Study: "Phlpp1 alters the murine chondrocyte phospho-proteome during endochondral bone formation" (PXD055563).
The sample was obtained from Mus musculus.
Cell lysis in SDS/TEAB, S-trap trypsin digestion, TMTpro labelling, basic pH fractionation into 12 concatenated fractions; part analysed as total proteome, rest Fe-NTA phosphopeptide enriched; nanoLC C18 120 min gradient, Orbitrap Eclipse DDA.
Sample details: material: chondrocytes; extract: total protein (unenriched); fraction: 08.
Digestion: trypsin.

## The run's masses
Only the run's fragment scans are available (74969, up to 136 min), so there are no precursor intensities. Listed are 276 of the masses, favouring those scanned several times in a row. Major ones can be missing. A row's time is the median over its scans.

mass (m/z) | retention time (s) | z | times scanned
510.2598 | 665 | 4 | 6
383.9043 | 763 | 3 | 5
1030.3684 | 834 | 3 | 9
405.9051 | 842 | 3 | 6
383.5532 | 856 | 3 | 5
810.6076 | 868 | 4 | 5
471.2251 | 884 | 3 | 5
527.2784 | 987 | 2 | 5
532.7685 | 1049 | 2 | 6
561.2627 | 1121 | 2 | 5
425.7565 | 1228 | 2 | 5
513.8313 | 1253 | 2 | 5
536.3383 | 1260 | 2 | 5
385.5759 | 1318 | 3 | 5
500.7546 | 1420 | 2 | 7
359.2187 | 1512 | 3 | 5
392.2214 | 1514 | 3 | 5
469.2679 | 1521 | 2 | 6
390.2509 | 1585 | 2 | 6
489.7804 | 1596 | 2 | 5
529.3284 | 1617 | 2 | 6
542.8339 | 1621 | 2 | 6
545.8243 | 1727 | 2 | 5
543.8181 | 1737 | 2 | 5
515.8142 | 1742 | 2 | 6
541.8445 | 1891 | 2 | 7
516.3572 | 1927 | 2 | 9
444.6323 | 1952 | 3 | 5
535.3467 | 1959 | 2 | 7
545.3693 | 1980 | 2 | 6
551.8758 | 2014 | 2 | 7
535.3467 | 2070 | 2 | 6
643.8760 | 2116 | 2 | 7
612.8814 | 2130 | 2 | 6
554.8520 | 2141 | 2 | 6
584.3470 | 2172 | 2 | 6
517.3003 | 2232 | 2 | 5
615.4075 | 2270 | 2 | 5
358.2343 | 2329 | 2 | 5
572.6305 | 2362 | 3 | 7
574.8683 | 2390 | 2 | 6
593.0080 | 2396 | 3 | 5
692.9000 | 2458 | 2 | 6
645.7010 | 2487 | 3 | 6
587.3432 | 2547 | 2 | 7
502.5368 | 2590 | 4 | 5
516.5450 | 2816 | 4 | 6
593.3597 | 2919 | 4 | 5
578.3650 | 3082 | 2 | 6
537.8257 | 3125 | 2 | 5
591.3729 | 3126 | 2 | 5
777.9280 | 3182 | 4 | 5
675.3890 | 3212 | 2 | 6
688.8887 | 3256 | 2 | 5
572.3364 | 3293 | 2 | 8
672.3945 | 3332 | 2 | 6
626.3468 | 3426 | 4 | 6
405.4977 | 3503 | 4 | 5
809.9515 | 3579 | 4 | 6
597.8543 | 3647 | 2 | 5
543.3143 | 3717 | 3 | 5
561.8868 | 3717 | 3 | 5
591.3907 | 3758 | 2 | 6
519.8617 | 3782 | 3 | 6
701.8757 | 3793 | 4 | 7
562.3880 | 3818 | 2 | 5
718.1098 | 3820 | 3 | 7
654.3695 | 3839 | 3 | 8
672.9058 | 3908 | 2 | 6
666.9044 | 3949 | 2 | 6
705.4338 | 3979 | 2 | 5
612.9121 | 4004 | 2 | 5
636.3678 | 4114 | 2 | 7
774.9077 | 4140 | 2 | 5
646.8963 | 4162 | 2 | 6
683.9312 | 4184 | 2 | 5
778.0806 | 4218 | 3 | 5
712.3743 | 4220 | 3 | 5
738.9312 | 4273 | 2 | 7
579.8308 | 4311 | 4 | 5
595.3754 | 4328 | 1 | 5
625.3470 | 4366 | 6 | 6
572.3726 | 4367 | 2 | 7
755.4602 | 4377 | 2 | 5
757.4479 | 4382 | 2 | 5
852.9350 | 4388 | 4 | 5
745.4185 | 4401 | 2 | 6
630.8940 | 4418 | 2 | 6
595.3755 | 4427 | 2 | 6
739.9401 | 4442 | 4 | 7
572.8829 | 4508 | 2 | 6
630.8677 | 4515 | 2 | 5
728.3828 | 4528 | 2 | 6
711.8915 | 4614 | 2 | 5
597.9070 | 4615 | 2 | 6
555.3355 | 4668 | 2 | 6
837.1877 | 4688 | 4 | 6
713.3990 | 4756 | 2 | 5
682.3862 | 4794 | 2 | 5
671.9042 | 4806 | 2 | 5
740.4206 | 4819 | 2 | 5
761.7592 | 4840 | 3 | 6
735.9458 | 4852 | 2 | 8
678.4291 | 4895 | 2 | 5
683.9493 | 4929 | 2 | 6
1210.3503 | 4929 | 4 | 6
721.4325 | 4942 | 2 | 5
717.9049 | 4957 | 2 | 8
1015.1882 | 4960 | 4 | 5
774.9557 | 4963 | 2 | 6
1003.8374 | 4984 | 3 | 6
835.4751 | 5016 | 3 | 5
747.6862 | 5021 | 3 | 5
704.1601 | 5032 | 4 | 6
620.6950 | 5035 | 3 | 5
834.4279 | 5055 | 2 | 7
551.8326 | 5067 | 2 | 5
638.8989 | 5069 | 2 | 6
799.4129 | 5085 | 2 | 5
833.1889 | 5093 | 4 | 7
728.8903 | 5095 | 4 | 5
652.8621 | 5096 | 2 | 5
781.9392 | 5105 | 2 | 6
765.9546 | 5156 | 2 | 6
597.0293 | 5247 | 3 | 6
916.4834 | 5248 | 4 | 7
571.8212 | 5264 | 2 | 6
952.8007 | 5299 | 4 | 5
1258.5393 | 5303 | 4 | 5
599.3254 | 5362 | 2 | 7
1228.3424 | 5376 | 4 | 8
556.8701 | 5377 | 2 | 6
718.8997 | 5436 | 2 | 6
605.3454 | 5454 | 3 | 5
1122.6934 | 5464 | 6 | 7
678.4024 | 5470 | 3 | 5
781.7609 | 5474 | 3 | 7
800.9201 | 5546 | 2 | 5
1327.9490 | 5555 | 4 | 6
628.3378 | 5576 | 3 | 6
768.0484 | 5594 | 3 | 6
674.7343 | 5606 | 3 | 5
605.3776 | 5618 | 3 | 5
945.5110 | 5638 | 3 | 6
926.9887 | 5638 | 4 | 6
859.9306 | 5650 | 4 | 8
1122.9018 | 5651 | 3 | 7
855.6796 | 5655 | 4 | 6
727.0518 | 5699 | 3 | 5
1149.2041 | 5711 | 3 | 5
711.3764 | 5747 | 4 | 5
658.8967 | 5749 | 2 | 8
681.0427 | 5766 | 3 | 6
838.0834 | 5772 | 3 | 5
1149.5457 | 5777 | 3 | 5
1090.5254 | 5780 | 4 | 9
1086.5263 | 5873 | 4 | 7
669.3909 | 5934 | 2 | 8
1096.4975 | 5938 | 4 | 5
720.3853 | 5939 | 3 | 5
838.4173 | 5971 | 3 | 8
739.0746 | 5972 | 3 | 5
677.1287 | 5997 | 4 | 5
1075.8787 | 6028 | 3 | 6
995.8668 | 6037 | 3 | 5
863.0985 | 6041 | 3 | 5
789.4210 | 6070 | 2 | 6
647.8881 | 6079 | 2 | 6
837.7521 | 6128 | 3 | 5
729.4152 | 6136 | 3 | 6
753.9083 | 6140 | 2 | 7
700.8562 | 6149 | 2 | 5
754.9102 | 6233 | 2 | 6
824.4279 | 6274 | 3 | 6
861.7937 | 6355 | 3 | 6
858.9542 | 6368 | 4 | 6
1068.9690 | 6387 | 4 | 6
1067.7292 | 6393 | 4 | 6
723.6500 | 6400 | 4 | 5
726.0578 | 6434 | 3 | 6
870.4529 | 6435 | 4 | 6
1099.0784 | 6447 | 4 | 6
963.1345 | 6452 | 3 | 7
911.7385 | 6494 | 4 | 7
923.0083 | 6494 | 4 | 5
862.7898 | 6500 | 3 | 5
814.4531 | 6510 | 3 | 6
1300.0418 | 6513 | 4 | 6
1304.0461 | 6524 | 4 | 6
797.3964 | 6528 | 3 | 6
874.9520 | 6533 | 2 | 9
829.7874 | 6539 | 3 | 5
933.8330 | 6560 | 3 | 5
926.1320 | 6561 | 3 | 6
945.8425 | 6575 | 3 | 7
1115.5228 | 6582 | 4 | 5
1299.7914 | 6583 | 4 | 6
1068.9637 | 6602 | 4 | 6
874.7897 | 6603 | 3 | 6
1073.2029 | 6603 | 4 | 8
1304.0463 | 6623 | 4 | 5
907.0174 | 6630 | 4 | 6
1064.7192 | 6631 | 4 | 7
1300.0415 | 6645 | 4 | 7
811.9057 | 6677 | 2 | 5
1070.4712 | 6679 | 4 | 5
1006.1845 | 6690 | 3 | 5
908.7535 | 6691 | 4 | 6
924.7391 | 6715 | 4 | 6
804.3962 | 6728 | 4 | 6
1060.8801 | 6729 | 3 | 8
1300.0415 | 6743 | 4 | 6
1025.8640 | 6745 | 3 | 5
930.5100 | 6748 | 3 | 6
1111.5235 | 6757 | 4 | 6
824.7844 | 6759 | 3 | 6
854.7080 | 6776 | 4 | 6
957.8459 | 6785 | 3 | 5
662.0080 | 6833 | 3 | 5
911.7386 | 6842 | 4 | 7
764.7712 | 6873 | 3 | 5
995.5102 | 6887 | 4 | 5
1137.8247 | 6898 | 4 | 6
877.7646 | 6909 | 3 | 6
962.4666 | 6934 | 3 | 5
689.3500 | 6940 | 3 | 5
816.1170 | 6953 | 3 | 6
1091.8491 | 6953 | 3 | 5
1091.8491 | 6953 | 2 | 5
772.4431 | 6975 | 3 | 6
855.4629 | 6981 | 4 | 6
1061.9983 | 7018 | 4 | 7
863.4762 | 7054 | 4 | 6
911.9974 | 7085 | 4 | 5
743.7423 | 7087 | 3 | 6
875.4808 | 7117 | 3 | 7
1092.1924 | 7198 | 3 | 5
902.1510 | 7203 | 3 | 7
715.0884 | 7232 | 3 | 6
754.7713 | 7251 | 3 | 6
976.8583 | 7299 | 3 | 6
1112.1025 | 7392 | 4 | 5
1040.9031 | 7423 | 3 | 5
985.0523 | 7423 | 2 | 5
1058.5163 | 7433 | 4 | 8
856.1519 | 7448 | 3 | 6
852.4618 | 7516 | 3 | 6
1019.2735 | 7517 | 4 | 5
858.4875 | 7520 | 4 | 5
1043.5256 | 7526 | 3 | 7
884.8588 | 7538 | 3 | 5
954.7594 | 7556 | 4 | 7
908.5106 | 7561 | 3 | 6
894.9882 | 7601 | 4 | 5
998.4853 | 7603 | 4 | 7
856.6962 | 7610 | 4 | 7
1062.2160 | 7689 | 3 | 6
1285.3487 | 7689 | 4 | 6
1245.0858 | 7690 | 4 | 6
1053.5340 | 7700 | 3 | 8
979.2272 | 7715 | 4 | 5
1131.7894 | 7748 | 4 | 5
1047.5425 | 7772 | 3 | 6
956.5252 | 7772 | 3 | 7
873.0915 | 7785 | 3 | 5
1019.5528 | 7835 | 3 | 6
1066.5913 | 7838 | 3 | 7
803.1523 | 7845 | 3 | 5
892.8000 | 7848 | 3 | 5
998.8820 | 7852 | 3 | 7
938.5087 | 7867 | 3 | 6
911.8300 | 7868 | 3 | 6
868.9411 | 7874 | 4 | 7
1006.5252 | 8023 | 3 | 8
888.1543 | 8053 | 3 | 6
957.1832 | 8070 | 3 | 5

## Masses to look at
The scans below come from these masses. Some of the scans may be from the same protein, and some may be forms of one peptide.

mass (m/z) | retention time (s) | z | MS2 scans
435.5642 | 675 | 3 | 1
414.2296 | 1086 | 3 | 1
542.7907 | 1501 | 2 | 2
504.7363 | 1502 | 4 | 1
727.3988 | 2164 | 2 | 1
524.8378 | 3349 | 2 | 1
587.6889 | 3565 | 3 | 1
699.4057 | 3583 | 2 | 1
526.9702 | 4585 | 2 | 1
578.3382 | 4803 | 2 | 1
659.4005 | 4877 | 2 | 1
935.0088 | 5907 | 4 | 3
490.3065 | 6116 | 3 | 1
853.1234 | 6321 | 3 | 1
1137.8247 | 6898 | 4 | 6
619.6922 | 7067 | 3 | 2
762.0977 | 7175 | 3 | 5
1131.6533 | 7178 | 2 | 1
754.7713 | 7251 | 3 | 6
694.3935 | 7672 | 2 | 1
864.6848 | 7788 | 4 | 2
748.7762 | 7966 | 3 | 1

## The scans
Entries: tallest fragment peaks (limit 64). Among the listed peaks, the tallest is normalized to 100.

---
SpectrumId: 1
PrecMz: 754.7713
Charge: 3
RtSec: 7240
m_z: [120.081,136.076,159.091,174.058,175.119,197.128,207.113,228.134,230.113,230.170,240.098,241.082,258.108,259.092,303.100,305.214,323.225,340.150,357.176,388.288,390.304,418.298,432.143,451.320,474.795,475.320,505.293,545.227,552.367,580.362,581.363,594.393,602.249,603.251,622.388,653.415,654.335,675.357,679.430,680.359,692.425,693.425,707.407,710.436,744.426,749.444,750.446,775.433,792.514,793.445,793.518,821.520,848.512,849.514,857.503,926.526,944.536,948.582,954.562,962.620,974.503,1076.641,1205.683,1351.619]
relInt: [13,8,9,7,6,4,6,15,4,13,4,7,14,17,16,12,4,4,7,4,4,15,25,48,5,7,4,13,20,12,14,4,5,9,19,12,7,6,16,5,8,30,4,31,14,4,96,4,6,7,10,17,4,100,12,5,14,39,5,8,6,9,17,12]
What each peak is:
b6	849.514
b5	750.446
y1	451.320
b7	948.582
y4	710.436
b4	693.425
y2	552.367
b3	622.388
a6	821.520
b9	1205.683
int. VQ	228.134
b1	418.298
int. QE	258.108
y6	944.536
imm(F)	120.081
y3	653.415
whole tag	305.214
y5	857.503
b8	1076.641
y4-H2O	692.425
int. VQE	357.176
b2	475.320
y6-H2O	926.526
int. QE-H2O	240.098
int. QE-CO	230.113
a3	594.393
a1	390.304
Peptide: (+304.21)-LGFAGVVQEISFGTTK(+304.21)
Confidence: 99%
Other contenders: none close

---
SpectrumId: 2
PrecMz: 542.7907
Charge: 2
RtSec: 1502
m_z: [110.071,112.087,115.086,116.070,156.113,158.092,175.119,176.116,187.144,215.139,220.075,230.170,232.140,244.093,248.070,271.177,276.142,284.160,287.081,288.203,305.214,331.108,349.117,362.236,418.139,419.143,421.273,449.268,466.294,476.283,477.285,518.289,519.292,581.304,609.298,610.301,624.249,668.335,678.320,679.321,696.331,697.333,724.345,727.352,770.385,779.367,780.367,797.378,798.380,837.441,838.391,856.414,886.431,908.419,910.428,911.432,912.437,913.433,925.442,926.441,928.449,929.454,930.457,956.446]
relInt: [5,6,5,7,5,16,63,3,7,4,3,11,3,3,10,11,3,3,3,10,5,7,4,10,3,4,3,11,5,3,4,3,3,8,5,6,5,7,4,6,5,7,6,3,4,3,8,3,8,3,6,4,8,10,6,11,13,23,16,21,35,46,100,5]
What each peak is:
y1	175.119
y1-NH3	158.092
b2	449.268
y2-NH3	271.177
y2	288.203
b1	362.236
a3	581.304
a4	668.335
int. C(+57.02)ST-H2O	331.108
imm(R-NH3)	112.087
b3	609.298
whole tag	305.214
b4	696.331
b4-H2O	678.320
int. C(+57.02)ST	349.117
b5-H2O	779.367
y4	476.283
b5	797.378
a2	421.273
Peptide: (+304.21)-GSC(+57.02)STIR
Confidence: 99%
Other contenders: none close

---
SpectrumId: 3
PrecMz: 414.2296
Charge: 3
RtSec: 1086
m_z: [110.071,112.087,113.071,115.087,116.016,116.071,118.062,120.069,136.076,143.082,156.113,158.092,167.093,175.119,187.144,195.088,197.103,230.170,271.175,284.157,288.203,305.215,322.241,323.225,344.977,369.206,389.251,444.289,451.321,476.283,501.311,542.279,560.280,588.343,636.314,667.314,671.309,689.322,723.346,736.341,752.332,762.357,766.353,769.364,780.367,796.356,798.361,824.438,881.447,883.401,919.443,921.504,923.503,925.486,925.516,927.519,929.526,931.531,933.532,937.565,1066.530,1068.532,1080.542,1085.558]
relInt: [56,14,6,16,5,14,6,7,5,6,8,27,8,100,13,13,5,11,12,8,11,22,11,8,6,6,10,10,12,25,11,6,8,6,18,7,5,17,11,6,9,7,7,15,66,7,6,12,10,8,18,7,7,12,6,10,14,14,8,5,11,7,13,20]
Against scan 2, this peptide measures about 156.10 Da heavier. The peaks in common include scan 2's y1, y2 and y4.
What each peak is:
y1	175.119
y7	780.367
y1-NH3	158.092
y4	476.283
whole tag	305.215
y5	636.314
imm(R-NH3)	112.087
y2-NH3	271.175
y6	723.346
b2-NH3	501.311
y2	288.203
y3	389.251
y7-H2O	762.357
b3-NH3	588.343
Peptide: (+304.21)-RGSC(+57.02)STIR
Confidence: 99%
Other contenders: none close

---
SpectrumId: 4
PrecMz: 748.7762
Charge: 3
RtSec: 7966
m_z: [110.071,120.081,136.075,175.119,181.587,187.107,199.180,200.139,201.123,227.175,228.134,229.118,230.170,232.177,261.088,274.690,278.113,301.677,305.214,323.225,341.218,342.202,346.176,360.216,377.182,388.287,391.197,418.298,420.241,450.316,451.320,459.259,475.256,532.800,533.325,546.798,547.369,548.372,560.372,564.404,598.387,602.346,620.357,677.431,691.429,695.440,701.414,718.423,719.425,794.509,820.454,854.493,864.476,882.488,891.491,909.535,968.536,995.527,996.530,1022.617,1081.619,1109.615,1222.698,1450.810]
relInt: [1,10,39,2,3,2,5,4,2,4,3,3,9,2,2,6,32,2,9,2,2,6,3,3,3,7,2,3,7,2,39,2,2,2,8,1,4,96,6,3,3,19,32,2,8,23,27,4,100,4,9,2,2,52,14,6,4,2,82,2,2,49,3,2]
What each peak is:
b4	719.425
y2	548.372
b6	996.530
b5	882.488
b7	1109.615
imm(Y)	136.075
y1	451.320
int. YN	278.113
b3	620.357
b4-H2O	701.414
y3	695.440
b3-H2O	602.346
imm(F)	120.081
whole tag	305.214
a4	691.429
b2	533.325
b1	420.241
y2²⁺	274.690
y5	909.535
int. LLD	342.202
int. LL-CO	199.180
int. NL-CO	200.139
a6	968.536
y4	794.509
int. LL	227.175
int. VYN	377.182
b8	1222.698
int. NL	228.134
int. LD	229.118
a7	1081.619
a5	854.493
int. NLL	341.218
b10	1450.810
int. LS	201.123
y3-H2O	677.431
int. SV	187.107
y6	1022.617
int. YNL	391.197
b5-H2O	864.476
int. LDVF	475.256
Peptide: (+304.21)-DLSVYNLLLDVFPK(+304.21)
Confidence: 99%
Other contenders: none close

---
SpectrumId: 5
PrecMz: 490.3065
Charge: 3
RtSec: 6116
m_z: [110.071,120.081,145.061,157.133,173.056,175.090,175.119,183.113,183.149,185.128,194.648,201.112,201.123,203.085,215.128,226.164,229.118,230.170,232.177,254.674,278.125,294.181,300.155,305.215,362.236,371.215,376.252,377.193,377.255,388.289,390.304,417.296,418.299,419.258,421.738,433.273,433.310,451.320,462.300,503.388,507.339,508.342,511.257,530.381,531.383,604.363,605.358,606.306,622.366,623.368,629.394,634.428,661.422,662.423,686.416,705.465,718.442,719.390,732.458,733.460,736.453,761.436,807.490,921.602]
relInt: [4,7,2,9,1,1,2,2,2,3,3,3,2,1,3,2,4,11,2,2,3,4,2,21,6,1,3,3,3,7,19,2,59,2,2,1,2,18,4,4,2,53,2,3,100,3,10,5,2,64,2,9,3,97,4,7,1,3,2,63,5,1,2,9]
What each peak is:
b2	531.383
b3	662.423
y3	623.368
b4	733.460
b1	418.299
y2	508.342
whole tag	305.215
a1	390.304
y1	451.320
y3-H2O	605.358
a3	634.428
int. AI-CO	157.133
a4	705.465
y4	736.453
int. IN(+0.98)	229.118
a2	503.388
int. AI	185.128
int. IN(+0.98)-CO	201.123
y1²⁺	226.164
y1-H2O	433.310
int. AIN(+0.98)	300.155
y5	807.490
y2²⁺	254.674
int. N(+0.98)G-CO	145.061
int. MA-CO	175.090
int. N(+0.98)G	173.056
y4-H2O	718.442
int. MA	203.085
Peptide: (+304.21)-ILMAIN(+0.98)GK(+304.21)
Confidence: 99%
Other contenders: none close

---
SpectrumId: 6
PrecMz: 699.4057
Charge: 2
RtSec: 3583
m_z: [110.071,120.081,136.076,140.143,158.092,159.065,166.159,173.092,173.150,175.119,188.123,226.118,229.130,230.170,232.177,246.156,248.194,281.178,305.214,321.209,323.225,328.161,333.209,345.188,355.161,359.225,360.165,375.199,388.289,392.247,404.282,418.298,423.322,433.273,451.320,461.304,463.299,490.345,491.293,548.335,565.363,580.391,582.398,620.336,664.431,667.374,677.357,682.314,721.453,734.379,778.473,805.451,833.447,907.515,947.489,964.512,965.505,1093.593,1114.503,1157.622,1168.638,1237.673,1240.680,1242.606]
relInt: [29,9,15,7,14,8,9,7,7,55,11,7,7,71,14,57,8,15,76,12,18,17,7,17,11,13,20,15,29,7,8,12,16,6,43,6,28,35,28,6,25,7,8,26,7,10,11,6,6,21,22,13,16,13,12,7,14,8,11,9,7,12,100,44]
What each peak is:
whole tag	305.214
y1	451.320
b1	491.293
a1	463.299
b2	620.336
y2	565.363
y5	778.473
b4	734.379
int. GGVN	328.161
b5	833.447
a5	805.451
y6	907.515
b6	947.489
b3	677.357
y3	664.431
y4	721.453
y2-NH3	548.335
Peptide: (+304.21)-WEGGVNK(+304.21)
Confidence: 99%
Other contenders: none close

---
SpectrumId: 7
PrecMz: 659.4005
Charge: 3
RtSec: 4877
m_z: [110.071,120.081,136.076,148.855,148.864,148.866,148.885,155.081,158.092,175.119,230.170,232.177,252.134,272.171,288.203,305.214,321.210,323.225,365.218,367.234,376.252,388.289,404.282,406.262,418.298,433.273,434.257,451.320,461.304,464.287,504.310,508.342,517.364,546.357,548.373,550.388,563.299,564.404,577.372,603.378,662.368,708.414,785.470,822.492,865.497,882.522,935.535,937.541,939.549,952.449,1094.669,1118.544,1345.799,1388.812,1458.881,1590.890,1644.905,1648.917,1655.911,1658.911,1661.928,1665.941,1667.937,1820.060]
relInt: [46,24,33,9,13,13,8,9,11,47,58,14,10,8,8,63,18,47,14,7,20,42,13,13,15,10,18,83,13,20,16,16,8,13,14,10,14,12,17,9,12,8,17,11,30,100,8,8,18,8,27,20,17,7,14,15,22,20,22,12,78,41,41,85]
What each peak is:
y8	882.522
whole tag	305.214
y1	175.119
y8-NH3	865.497
b4	1094.669
int. PPGIV	464.287
b1	434.257
b7	1345.799
int. PPGIVI	577.372
y7	785.470
int. PPGI	365.218
b2	563.299
b8	1458.881
a1	406.262
b3	662.368
y1-NH3	158.092
int. PPG	252.134
int. PGIV	367.234
Peptide: (+304.21)-EEVK(+304.21)PPGIVIMR
Confidence: 99%
Other contenders: none close

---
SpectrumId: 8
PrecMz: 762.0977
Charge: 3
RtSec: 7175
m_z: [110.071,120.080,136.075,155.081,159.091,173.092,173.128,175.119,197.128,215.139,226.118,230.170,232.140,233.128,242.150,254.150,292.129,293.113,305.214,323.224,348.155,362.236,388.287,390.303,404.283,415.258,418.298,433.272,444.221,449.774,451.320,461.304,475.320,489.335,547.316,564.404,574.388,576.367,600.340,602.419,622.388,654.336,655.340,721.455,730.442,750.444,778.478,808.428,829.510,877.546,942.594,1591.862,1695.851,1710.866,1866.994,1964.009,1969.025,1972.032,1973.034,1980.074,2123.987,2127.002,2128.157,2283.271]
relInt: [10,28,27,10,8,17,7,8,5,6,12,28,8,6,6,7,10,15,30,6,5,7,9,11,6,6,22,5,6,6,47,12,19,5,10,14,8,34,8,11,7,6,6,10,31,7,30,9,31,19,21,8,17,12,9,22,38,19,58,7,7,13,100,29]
What each peak is:
y1	451.320
whole tag	305.214
imm(F)	120.080
b1	418.298
b2	475.320
a1	390.303
y15	1866.994
y12	1591.862
b3	622.388
b5	750.444
Peptide: (+304.21)-LGFAGVVQEISFGTTK(+304.21) + a sodium ion in place of a proton (+21.982 Da) (site open)
Confidence: 40%
Other contenders: none close

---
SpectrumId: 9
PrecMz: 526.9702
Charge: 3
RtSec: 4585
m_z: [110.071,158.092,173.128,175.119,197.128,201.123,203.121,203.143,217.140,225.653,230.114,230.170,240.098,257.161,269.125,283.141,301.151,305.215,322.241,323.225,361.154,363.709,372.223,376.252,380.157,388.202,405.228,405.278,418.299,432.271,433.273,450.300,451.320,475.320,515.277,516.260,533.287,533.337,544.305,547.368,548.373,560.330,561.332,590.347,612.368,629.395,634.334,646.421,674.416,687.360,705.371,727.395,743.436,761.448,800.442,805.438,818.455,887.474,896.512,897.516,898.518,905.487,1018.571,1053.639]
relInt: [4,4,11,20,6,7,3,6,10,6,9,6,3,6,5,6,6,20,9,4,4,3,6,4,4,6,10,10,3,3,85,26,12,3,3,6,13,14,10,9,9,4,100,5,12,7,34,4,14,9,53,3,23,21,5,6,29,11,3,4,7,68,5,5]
What each peak is:
b2	561.332
b1	433.273
y8	905.487
y6	705.371
y5	634.334
y7	818.455
b4-H2O	743.436
b4	761.448
y1	175.119
whole tag	305.215
a2	533.337
b3	674.416
y4	533.287
y8-H2O	887.474
int. IS-CO	173.128
b2-NH3	544.305
a1	405.278
y3	405.228
y6-H2O	687.360
int. TQ	230.114
int. IS	201.123
int. ATQ	301.151
y3-NH3	388.202
y2-NH3	257.161
int. ATQ-H2O	283.141
y4-NH3	516.260
y9	1018.571
y7-H2O	800.442
a3	646.421
int. TQM	361.154
y1-NH3	158.092
y4-H2O	515.277
Peptide: (+304.21)-QQISLATQMVR
Confidence: 99%
Other contenders: none close

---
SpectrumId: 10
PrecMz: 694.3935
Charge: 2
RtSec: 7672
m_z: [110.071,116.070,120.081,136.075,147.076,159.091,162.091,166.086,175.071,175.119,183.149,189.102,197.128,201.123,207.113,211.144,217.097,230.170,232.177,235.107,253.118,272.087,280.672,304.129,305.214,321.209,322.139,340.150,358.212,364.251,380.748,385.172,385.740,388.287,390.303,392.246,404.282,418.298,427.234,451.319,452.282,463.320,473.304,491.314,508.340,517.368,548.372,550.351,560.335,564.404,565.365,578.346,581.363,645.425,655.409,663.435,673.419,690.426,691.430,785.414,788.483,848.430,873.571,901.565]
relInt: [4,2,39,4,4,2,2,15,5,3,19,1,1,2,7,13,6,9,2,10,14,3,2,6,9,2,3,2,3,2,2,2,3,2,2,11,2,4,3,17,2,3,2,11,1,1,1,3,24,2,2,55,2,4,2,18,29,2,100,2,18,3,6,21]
What each peak is:
b4	691.430
b3	578.346
imm(F)	120.081
b4-H2O	673.419
b3-H2O	560.335
b6	901.565
int. LP-CO	183.149
b5	788.483
a4	663.435
y1	166.086
y2	253.118
int. LP	211.144
b2	491.314
b1	392.246
y2-H2O	235.107
whole tag	305.214
a6	873.571
int. SS	175.071
int. SS-CO	147.076
a3	550.351
int. PIF	358.212
a2	463.320
y3-H2O	322.139
b2-H2O	473.304
y3	340.150
int. SL	201.123
a1	364.251
Peptide: (+304.21)-SVSLPIFSSF
Confidence: 99%
Other contenders: none close

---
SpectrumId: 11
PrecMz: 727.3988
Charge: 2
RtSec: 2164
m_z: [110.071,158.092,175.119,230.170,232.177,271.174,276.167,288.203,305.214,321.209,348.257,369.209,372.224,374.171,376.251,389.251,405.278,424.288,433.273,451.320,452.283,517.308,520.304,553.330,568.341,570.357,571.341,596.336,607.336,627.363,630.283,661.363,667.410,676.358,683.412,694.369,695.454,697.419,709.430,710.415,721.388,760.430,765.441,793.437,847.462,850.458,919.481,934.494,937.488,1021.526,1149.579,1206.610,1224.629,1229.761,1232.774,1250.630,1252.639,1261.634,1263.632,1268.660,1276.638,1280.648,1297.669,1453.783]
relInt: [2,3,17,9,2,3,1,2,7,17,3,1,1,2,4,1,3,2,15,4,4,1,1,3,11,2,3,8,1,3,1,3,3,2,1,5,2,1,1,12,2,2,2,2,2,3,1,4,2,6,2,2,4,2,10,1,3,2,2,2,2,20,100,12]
What each peak is:
y1	175.119
b1	433.273
p	1453.783
whole tag	305.214
y10	1021.526
b4	694.369
y9	934.494
y1-NH3	158.092
y6	661.363
b6	850.458
y2-NH3	271.174
a1	405.278
y2	288.203
b5	793.437
y8	847.462
y7	760.430
b7	937.488
b9-NH3	1149.579
a5	765.441
b4-H2O	676.358
y3-NH3	372.224
b3	607.336
y4	517.308
y3	389.251
b7-H2O	919.481
b2	520.304
Peptide: (+304.21)-QSSSVGSQTLR
Confidence: 99%
Other contenders: none close

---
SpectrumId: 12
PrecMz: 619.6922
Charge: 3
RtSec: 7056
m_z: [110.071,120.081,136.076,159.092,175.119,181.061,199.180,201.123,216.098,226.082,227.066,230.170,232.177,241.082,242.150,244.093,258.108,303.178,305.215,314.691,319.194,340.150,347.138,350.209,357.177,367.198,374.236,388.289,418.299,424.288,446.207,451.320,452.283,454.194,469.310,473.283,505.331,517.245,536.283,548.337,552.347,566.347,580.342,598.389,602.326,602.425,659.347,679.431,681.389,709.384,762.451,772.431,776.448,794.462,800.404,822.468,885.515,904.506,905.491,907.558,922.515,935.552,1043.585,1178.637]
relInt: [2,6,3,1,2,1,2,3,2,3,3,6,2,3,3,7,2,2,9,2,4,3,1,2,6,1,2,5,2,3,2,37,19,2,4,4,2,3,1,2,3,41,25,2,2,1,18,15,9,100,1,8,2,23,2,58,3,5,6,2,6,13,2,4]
What each peak is:
b3	709.384
b4	822.468
y2	566.347
y1	451.320
b2	580.342
y4	794.462
b1	452.283
y3	679.431
b5	935.552
a3	681.389
whole tag	305.215
int. QD	244.093
y5-NH3	905.491
imm(F)	120.081
int. LQD	357.177
y5	922.515
y5-H2O	904.506
b7	1178.637
int. LQ	242.150
a2	552.347
a1	424.288
int. QE	258.108
y4-H2O	776.448
int. QD-CO	216.098
a5	907.558
y2-H2O	548.337
Peptide: (+304.21)-FQELLQDLDK(+304.21)
Confidence: 99%
Other contenders: none close

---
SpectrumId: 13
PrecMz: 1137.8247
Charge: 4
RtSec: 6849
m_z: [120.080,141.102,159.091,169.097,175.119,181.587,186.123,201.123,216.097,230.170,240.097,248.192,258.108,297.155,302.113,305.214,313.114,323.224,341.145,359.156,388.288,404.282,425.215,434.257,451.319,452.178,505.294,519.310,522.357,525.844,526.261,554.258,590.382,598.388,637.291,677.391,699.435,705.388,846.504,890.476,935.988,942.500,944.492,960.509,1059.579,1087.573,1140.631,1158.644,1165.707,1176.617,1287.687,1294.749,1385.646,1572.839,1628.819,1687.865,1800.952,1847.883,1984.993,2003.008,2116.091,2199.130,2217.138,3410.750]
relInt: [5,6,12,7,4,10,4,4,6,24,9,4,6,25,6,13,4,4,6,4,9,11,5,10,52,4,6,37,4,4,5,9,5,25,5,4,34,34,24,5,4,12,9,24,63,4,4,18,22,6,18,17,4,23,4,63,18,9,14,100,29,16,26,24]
What each peak is:
b12	2003.008
b9	1687.865
y1	451.319
y3	699.435
b13	2116.091
b14	2217.138
y2	598.388
int. PAQ	297.155
y4	846.504
b8	1572.839
b5	1165.707
b10	1800.952
b6	1294.749
b14-H2O	2199.130
b12-H2O	1984.993
whole tag	305.214
imm(W)	159.091
b1	434.257
b11²⁺	944.492
int. PAQQE	554.258
int. QE-H2O	240.097
int. PA	169.097
y7	1176.617
int. SQ	216.097
int. PA-CO	141.102
int. QE	258.108
int. QET-H2O	341.145
int. DW	302.113
b2	505.294
int. PAQQ	425.215
imm(F)	120.080
a3	590.382
int. LS	201.123
int. QET	359.156
b4²⁺	525.844
b11-NH3²⁺	935.988
Peptide: (+304.21)-EALK(+304.21)DEYDDLSDLTPAQQETLSDWDSQFTFK(+304.21)
Confidence: 99%
Other contenders: none close

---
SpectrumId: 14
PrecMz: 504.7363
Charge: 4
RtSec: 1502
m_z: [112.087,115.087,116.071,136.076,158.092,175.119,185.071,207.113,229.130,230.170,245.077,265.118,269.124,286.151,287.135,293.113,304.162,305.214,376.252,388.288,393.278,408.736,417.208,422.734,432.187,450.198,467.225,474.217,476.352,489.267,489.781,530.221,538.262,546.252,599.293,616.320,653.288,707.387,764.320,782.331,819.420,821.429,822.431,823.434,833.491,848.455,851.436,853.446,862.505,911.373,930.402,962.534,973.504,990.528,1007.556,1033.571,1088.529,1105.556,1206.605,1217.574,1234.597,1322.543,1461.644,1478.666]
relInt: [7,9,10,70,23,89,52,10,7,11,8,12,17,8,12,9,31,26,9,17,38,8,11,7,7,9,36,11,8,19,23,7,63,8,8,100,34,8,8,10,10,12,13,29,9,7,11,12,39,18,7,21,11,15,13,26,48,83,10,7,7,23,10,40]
What each peak is:
y1	175.119
b6	1105.556
imm(Y)	136.076
y4	538.262
b6-NH3	1088.529
b9	1478.666
y3	467.225
y5	653.288
y2	304.162
whole tag	305.214
y1-NH3	158.092
a5	962.534
y7	911.373
b5	990.528
y2-NH3	287.135
int. YE-CO	265.118
b5-NH3	973.504
y6	782.331
a7	1206.605
b9-NH3	1461.644
y3-NH3	450.198
int. YE	293.113
int. ED	245.077
y2-H2O	286.151
y6-H2O	764.320
int. DREE	530.221
b7	1234.597
b4-NH3²⁺	422.734
imm(R-NH3)	112.087
b7-NH3	1217.574
Peptide: (+304.21)-RDREEDEEDAYER
Confidence: 99%
Other contenders: none close

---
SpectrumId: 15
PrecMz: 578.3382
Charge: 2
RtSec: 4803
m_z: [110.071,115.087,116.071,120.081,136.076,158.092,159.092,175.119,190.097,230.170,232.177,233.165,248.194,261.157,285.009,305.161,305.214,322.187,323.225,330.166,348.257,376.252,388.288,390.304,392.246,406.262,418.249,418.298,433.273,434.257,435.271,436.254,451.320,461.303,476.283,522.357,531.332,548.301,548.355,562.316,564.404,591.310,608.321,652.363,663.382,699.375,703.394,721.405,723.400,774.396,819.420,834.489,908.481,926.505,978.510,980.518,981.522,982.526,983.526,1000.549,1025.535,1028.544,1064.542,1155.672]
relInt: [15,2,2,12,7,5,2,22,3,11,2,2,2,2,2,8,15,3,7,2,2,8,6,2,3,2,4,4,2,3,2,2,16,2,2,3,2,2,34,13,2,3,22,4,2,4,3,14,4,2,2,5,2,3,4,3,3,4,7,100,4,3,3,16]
What each peak is:
y4	548.355
b3	608.321
y1	175.119
p	1155.672
whole tag	305.214
b4	721.405
imm(F)	120.081
y2-NH3	305.161
b5	834.489
y1-NH3	158.092
y3-NH3	418.249
y2	322.187
b4-H2O	703.394
b1	392.246
y3	435.271
int. TDL	330.166
y5	663.382
y4-NH3	531.332
Peptide: (+304.21)-STDLLFR
Confidence: 99%
Other contenders: none close

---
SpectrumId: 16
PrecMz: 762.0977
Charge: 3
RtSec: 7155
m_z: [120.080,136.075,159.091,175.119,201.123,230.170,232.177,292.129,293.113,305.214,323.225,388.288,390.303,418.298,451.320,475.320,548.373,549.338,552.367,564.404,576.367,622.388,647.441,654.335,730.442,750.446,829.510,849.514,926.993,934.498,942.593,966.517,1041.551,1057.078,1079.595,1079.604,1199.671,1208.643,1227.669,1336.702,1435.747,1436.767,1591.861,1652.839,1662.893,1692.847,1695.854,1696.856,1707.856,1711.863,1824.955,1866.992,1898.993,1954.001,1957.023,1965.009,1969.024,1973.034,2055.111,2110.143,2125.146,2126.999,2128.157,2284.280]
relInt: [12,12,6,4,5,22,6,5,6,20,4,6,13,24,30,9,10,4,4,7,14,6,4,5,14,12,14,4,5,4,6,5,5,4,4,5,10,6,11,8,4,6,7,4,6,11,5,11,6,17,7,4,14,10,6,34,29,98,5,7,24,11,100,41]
Relative to scan 1, the neutral mass is about 21.98 Da heavier. Shared peaks include scan 1's b1, b2, b3, b5, b6, y1 and y2. Shifted by that mass: scan 1's b9 to 1227.669.
What each peak is:
p	2284.280
y1	451.320
b1	418.298
whole tag	305.214
a1	390.303
imm(F)	120.080
b5	750.446
b9	1227.669
a9	1199.671
b2	475.320
y9	1336.702
y12	1591.861
y8	1208.643
y13	1662.893
b3	622.388
b6	849.514
y15	1866.992
y2	552.367
Peptide: (+304.21)-LGFAGVVQEISFGTTK(+304.21) with a sodium ion in place of a proton (+21.982 Da); the site is not settled
Confidence: 90%
Other contenders: none close

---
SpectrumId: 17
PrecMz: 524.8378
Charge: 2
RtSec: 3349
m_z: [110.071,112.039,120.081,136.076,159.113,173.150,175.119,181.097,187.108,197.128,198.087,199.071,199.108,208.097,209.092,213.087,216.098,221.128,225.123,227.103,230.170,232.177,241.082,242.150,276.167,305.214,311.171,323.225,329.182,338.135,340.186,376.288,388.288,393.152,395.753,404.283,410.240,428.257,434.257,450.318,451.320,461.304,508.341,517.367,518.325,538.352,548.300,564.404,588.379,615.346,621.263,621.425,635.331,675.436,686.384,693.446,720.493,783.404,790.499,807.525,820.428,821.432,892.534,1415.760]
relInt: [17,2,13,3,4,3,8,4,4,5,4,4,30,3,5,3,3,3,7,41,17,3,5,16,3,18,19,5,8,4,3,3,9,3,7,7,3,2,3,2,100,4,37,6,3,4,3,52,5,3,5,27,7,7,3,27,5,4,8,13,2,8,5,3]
What each peak is:
y1	451.320
y2	508.341
y3	621.425
b3-H2O	311.171
whole tag	305.214
b2	242.150
y5	807.525
b3	329.182
y5-NH3	790.499
y5-NH3²⁺	395.753
b2-NH3	225.123
y4	720.493
b4-H2O	410.240
Peptide: LQSVLGK(+304.21)
Confidence: 99%
Other contenders: none close

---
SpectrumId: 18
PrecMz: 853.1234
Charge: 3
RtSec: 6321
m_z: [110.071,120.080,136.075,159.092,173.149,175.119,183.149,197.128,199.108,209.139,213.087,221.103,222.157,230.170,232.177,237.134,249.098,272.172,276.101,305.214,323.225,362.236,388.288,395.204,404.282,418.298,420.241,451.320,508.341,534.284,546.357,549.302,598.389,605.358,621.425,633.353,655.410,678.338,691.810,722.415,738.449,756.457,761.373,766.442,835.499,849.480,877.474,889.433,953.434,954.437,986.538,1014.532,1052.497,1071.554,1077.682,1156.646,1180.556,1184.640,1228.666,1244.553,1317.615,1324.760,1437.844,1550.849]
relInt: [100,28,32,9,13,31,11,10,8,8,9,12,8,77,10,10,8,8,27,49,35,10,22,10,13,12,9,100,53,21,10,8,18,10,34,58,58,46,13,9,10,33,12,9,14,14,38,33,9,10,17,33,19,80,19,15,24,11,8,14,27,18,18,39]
What each peak is:
imm(H)	110.071
y1	451.320
y2	508.341
whole tag	305.214
b4	678.338
y3	621.425
b6-CH4SO	889.433
imm(Y)	136.075
b9-CH4SO	1317.615
b8-CH4SO	1180.556
b7-CH4SO	1052.497
y7	1077.682
b8	1244.553
b5-CH4SO	761.373
b1	362.236
b6 M+1	954.437
b6	953.434
Peptide: (+304.21)-GSNDM(+15.99)QYQHVIETLIGK(+304.21)
Confidence: 99%
Other contenders: none close

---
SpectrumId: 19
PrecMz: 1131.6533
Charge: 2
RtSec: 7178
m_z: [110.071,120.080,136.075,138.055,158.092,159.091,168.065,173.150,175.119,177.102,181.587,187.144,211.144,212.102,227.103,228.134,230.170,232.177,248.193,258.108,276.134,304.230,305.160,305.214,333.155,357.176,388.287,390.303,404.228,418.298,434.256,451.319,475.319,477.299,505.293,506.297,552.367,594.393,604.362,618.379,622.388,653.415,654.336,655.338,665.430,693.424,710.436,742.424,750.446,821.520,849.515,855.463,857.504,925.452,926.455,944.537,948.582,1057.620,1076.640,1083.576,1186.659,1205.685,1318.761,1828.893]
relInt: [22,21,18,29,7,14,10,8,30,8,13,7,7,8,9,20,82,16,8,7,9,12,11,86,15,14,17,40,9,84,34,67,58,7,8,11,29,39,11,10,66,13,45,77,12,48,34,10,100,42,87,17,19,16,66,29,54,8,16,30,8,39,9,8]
Same neutral mass as scan 1, at another charge. Shared peaks include that scan's b8, b9, y1, y2, y3, y4, y5 and y6.
What each peak is:
b5	750.446
b6	849.515
whole tag	305.214
b1	418.298
y1	451.319
b3	622.388
b2	475.319
b7	948.582
b4	693.424
a6	821.520
a1	390.303
a3	594.393
b9	1205.685
y4	710.436
y6	944.537
y2	552.367
imm(F)	120.080
int. VQ	228.134
y5	857.504
b8	1076.640
int. GFAG	333.155
int. VQE	357.176
y3	653.415
a4	665.430
int. GFA	276.134
b10	1318.761
y7	1057.620
y8	1186.659
int. QE	258.108
Peptide: (+304.21)-LGFAGVVQEISFGTTK(+304.21)
Confidence: 99%
Other contenders: none close

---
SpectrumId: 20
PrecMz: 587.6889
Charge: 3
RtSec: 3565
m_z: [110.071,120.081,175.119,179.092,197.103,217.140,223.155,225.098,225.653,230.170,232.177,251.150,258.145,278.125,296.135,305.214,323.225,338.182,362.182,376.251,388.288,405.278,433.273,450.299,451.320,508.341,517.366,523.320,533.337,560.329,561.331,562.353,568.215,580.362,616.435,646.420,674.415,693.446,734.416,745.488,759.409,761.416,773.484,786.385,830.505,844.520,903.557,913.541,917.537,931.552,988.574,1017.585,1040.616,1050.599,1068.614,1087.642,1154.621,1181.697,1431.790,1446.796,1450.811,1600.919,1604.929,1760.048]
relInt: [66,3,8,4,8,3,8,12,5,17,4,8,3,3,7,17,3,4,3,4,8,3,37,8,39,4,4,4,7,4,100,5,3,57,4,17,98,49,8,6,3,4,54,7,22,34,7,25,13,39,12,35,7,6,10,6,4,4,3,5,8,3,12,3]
What each peak is:
b2	561.331
b3	674.415
imm(H)	110.071
y2	580.362
b4	773.484
y3	693.446
b6	931.552
y1	451.320
b1	433.273
b5	844.520
b6-H2O	913.541
y4	830.505
a3	646.420
whole tag	305.214
y5	917.537
y6	988.574
int. SH	225.098
b7	1068.614
int. HL-CO	223.155
int. SH-CO	197.103
int. HL	251.150
a7	1040.616
int. ASH	296.135
a6	903.557
a2	533.337
b7-H2O	1050.599
y7	1087.642
a4	745.488
y2-H2O	562.353
int. SHL	338.182
b8	1181.697
a1	405.278
int. ASH-H2O	278.125
int. VAS	258.145
Peptide: (+304.21)-QQLVASHLEK(+304.21)
Confidence: 99%
Other contenders: none close

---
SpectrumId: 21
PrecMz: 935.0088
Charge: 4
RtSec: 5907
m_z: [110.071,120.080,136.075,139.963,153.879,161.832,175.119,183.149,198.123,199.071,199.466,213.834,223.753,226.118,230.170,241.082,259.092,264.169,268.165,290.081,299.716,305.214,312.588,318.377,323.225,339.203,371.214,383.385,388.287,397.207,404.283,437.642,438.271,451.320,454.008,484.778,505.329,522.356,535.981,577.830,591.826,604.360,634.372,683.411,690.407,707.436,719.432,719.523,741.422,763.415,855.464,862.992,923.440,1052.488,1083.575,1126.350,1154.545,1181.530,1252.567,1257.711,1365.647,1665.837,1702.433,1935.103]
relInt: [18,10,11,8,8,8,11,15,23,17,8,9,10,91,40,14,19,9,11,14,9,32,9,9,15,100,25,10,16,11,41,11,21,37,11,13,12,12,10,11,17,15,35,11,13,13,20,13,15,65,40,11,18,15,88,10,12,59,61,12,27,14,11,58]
What each peak is:
int. IPQ	339.203
b4	763.415
b8	1252.567
b7	1181.530
y12	1935.103
b1	404.283
y1	451.320
b3	634.372
whole tag	305.214
b9	1365.647
int. PQLV	438.271
y7²⁺	719.432
b5	923.440
b6	1052.488
b2	505.329
y10²⁺	862.992
int. PIG	268.165
int. PIGE	397.207
Peptide: (+304.21)-VTEEC(+57.02)EEAIPQLVPIGETPDK(+304.21)ENVK(+304.21)
Confidence: 99%
Other contenders: none close

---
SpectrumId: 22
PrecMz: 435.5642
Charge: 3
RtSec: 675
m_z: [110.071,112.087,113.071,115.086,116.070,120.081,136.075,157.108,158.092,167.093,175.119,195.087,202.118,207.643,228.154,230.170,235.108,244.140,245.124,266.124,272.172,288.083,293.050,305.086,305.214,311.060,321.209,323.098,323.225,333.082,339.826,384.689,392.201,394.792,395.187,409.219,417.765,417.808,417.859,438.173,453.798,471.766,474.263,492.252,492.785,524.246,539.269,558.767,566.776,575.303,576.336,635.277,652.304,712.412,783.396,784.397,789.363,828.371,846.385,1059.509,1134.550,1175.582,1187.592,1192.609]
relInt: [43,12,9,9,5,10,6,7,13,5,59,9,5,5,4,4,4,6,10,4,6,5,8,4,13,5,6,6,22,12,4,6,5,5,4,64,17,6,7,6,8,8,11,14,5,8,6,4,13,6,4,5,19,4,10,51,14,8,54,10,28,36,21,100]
What each peak is: -
Peptide: unidentified

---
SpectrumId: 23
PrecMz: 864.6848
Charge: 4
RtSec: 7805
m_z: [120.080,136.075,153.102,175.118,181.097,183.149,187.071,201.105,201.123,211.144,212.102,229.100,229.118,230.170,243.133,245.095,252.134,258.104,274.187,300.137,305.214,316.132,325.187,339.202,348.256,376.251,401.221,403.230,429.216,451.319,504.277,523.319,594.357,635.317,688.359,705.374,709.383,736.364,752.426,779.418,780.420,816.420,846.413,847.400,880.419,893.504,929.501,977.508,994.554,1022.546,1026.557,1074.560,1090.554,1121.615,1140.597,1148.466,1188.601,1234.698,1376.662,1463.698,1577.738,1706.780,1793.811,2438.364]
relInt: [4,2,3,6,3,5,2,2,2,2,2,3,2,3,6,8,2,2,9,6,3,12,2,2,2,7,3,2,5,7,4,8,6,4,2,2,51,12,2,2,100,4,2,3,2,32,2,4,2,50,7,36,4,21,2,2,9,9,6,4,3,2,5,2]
What each peak is:
b5	780.420
b4	709.383
b7	1022.546
y9	1074.560
b6	893.504
b8	1121.615
int. PM(+15.99)A	316.132
y6	736.364
y2	274.187
y10	1188.601
b9	1234.698
int. PM(+15.99)	245.095
b2	523.319
b1	376.251
y1	175.118
y12	1376.662
b3	594.357
int. LE	243.133
int. IPM(+15.99)A	429.216
int. IP-CO	183.149
y16	1793.811
y4	504.277
y5	635.317
y13	1463.698
y8	977.508
imm(F)	120.080
y14	1577.738
y7-NH3	847.400
whole tag	305.214
int. IP	211.144
int. PIQ	339.202
y3	403.230
a5	752.426
y15	1706.780
int. NP	212.102
a7	994.554
y7-H2O	846.413
int. AD	187.071
int. EV	229.118
int. NPI	325.187
a1	348.256
int. LS	201.123
Peptide: (+304.21)-AFADALEVIPM(+15.99)ALSENSGMNPIQTMTEVR
Confidence: 99%
Other contenders: none close

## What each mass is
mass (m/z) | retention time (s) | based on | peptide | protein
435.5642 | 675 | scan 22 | no label | -
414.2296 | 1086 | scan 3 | (+304.21)-RGSC(+57.02)STIR | Rsl1d1
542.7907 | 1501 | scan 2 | (+304.21)-GSC(+57.02)STIR | Rsl1d1
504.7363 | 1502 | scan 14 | (+304.21)-RDREEDEEDAYER | Rbm25
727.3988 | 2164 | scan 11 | (+304.21)-QSSSVGSQTLR | Cenpa
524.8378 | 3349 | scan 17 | LQSVLGK(+304.21) | Dctn2
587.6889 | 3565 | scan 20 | (+304.21)-QQLVASHLEK(+304.21) | Dctn2
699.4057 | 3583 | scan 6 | (+304.21)-WEGGVNK(+304.21) | Phyh
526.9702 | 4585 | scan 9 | (+304.21)-QQISLATQMVR | Cct5
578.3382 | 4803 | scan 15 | (+304.21)-STDLLFR | Cenpa
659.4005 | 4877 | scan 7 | (+304.21)-EEVK(+304.21)PPGIVIMR | Phyh
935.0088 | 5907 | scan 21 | (+304.21)-VTEEC(+57.02)EEAIPQLVPIGETPDK(+304.21)ENVK(+304.21) | Rsl1d1
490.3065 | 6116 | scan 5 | (+304.21)-ILMAIN(+0.98)GK(+304.21) | Pgrmc1
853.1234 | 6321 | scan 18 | (+304.21)-GSNDM(+15.99)QYQHVIETLIGK(+304.21) | Cct5
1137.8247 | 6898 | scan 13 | (+304.21)-EALK(+304.21)DEYDDLSDLTPAQQETLSDWDSQFTFK(+304.21) | Pgrmc1
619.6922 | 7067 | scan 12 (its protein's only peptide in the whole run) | (+304.21)-FQELLQDLDK(+304.21) | Gadd45gip1 (rests on one peptide)
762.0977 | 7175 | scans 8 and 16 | (+304.21)-LGFAGVVQEISFGTTK(+304.21) + a sodium ion in place of a proton (+21.982 Da) (site open) | Cct5
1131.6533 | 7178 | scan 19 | (+304.21)-LGFAGVVQEISFGTTK(+304.21) | Cct5
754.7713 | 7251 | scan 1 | (+304.21)-LGFAGVVQEISFGTTK(+304.21) | Cct5
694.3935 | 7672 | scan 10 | (+304.21)-SVSLPIFSSF | Rsl1d1
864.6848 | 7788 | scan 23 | (+304.21)-AFADALEVIPM(+15.99)ALSENSGMNPIQTMTEVR | Cct5
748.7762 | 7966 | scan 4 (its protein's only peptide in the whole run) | (+304.21)-DLSVYNLLLDVFPK(+304.21) | Ecsit (rests on one peptide)

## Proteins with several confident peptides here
- Scans 1, 9, 16, 18, 19 and 23: 4 peptides of T-complex protein 1 subunit epsilon (Cct5, P80316). These scans cover residues 353-368, 450-478, 497-513 and 515-525 of its 541 residues. Scan 8 may belong here too.
- Scans 2, 3, 10 and 21: 4 peptides of Ribosomal L1 domain-containing protein 1 (Rsl1d1, Q8BVY0). These scans cover residues 207-214, 257-266 and 343-367 of its 452 residues.
- Scans 5 and 13: 2 peptides of Membrane-associated progesterone receptor component 1 (Pgrmc1, O55022). These scans cover residues 89-96 and 133-163 of its 195 residues.
- Scans 6 and 7: 2 peptides of Phytanoyl-CoA dioxygenase, peroxisomal (Phyh, O35386). These scans cover residues 91-102 and 225-231 of its 338 residues.
- Scans 11 and 15: 2 peptides of Histone H3-like centromeric protein A (Cenpa, O35216). These scans cover residues 24-34 and 51-57 of its 134 residues.
- Scans 17 and 20: 2 peptides of Dynactin subunit 2 (Dctn2, Q99KJ8). These scans cover residues 147-156 and 284-290 of its 402 residues.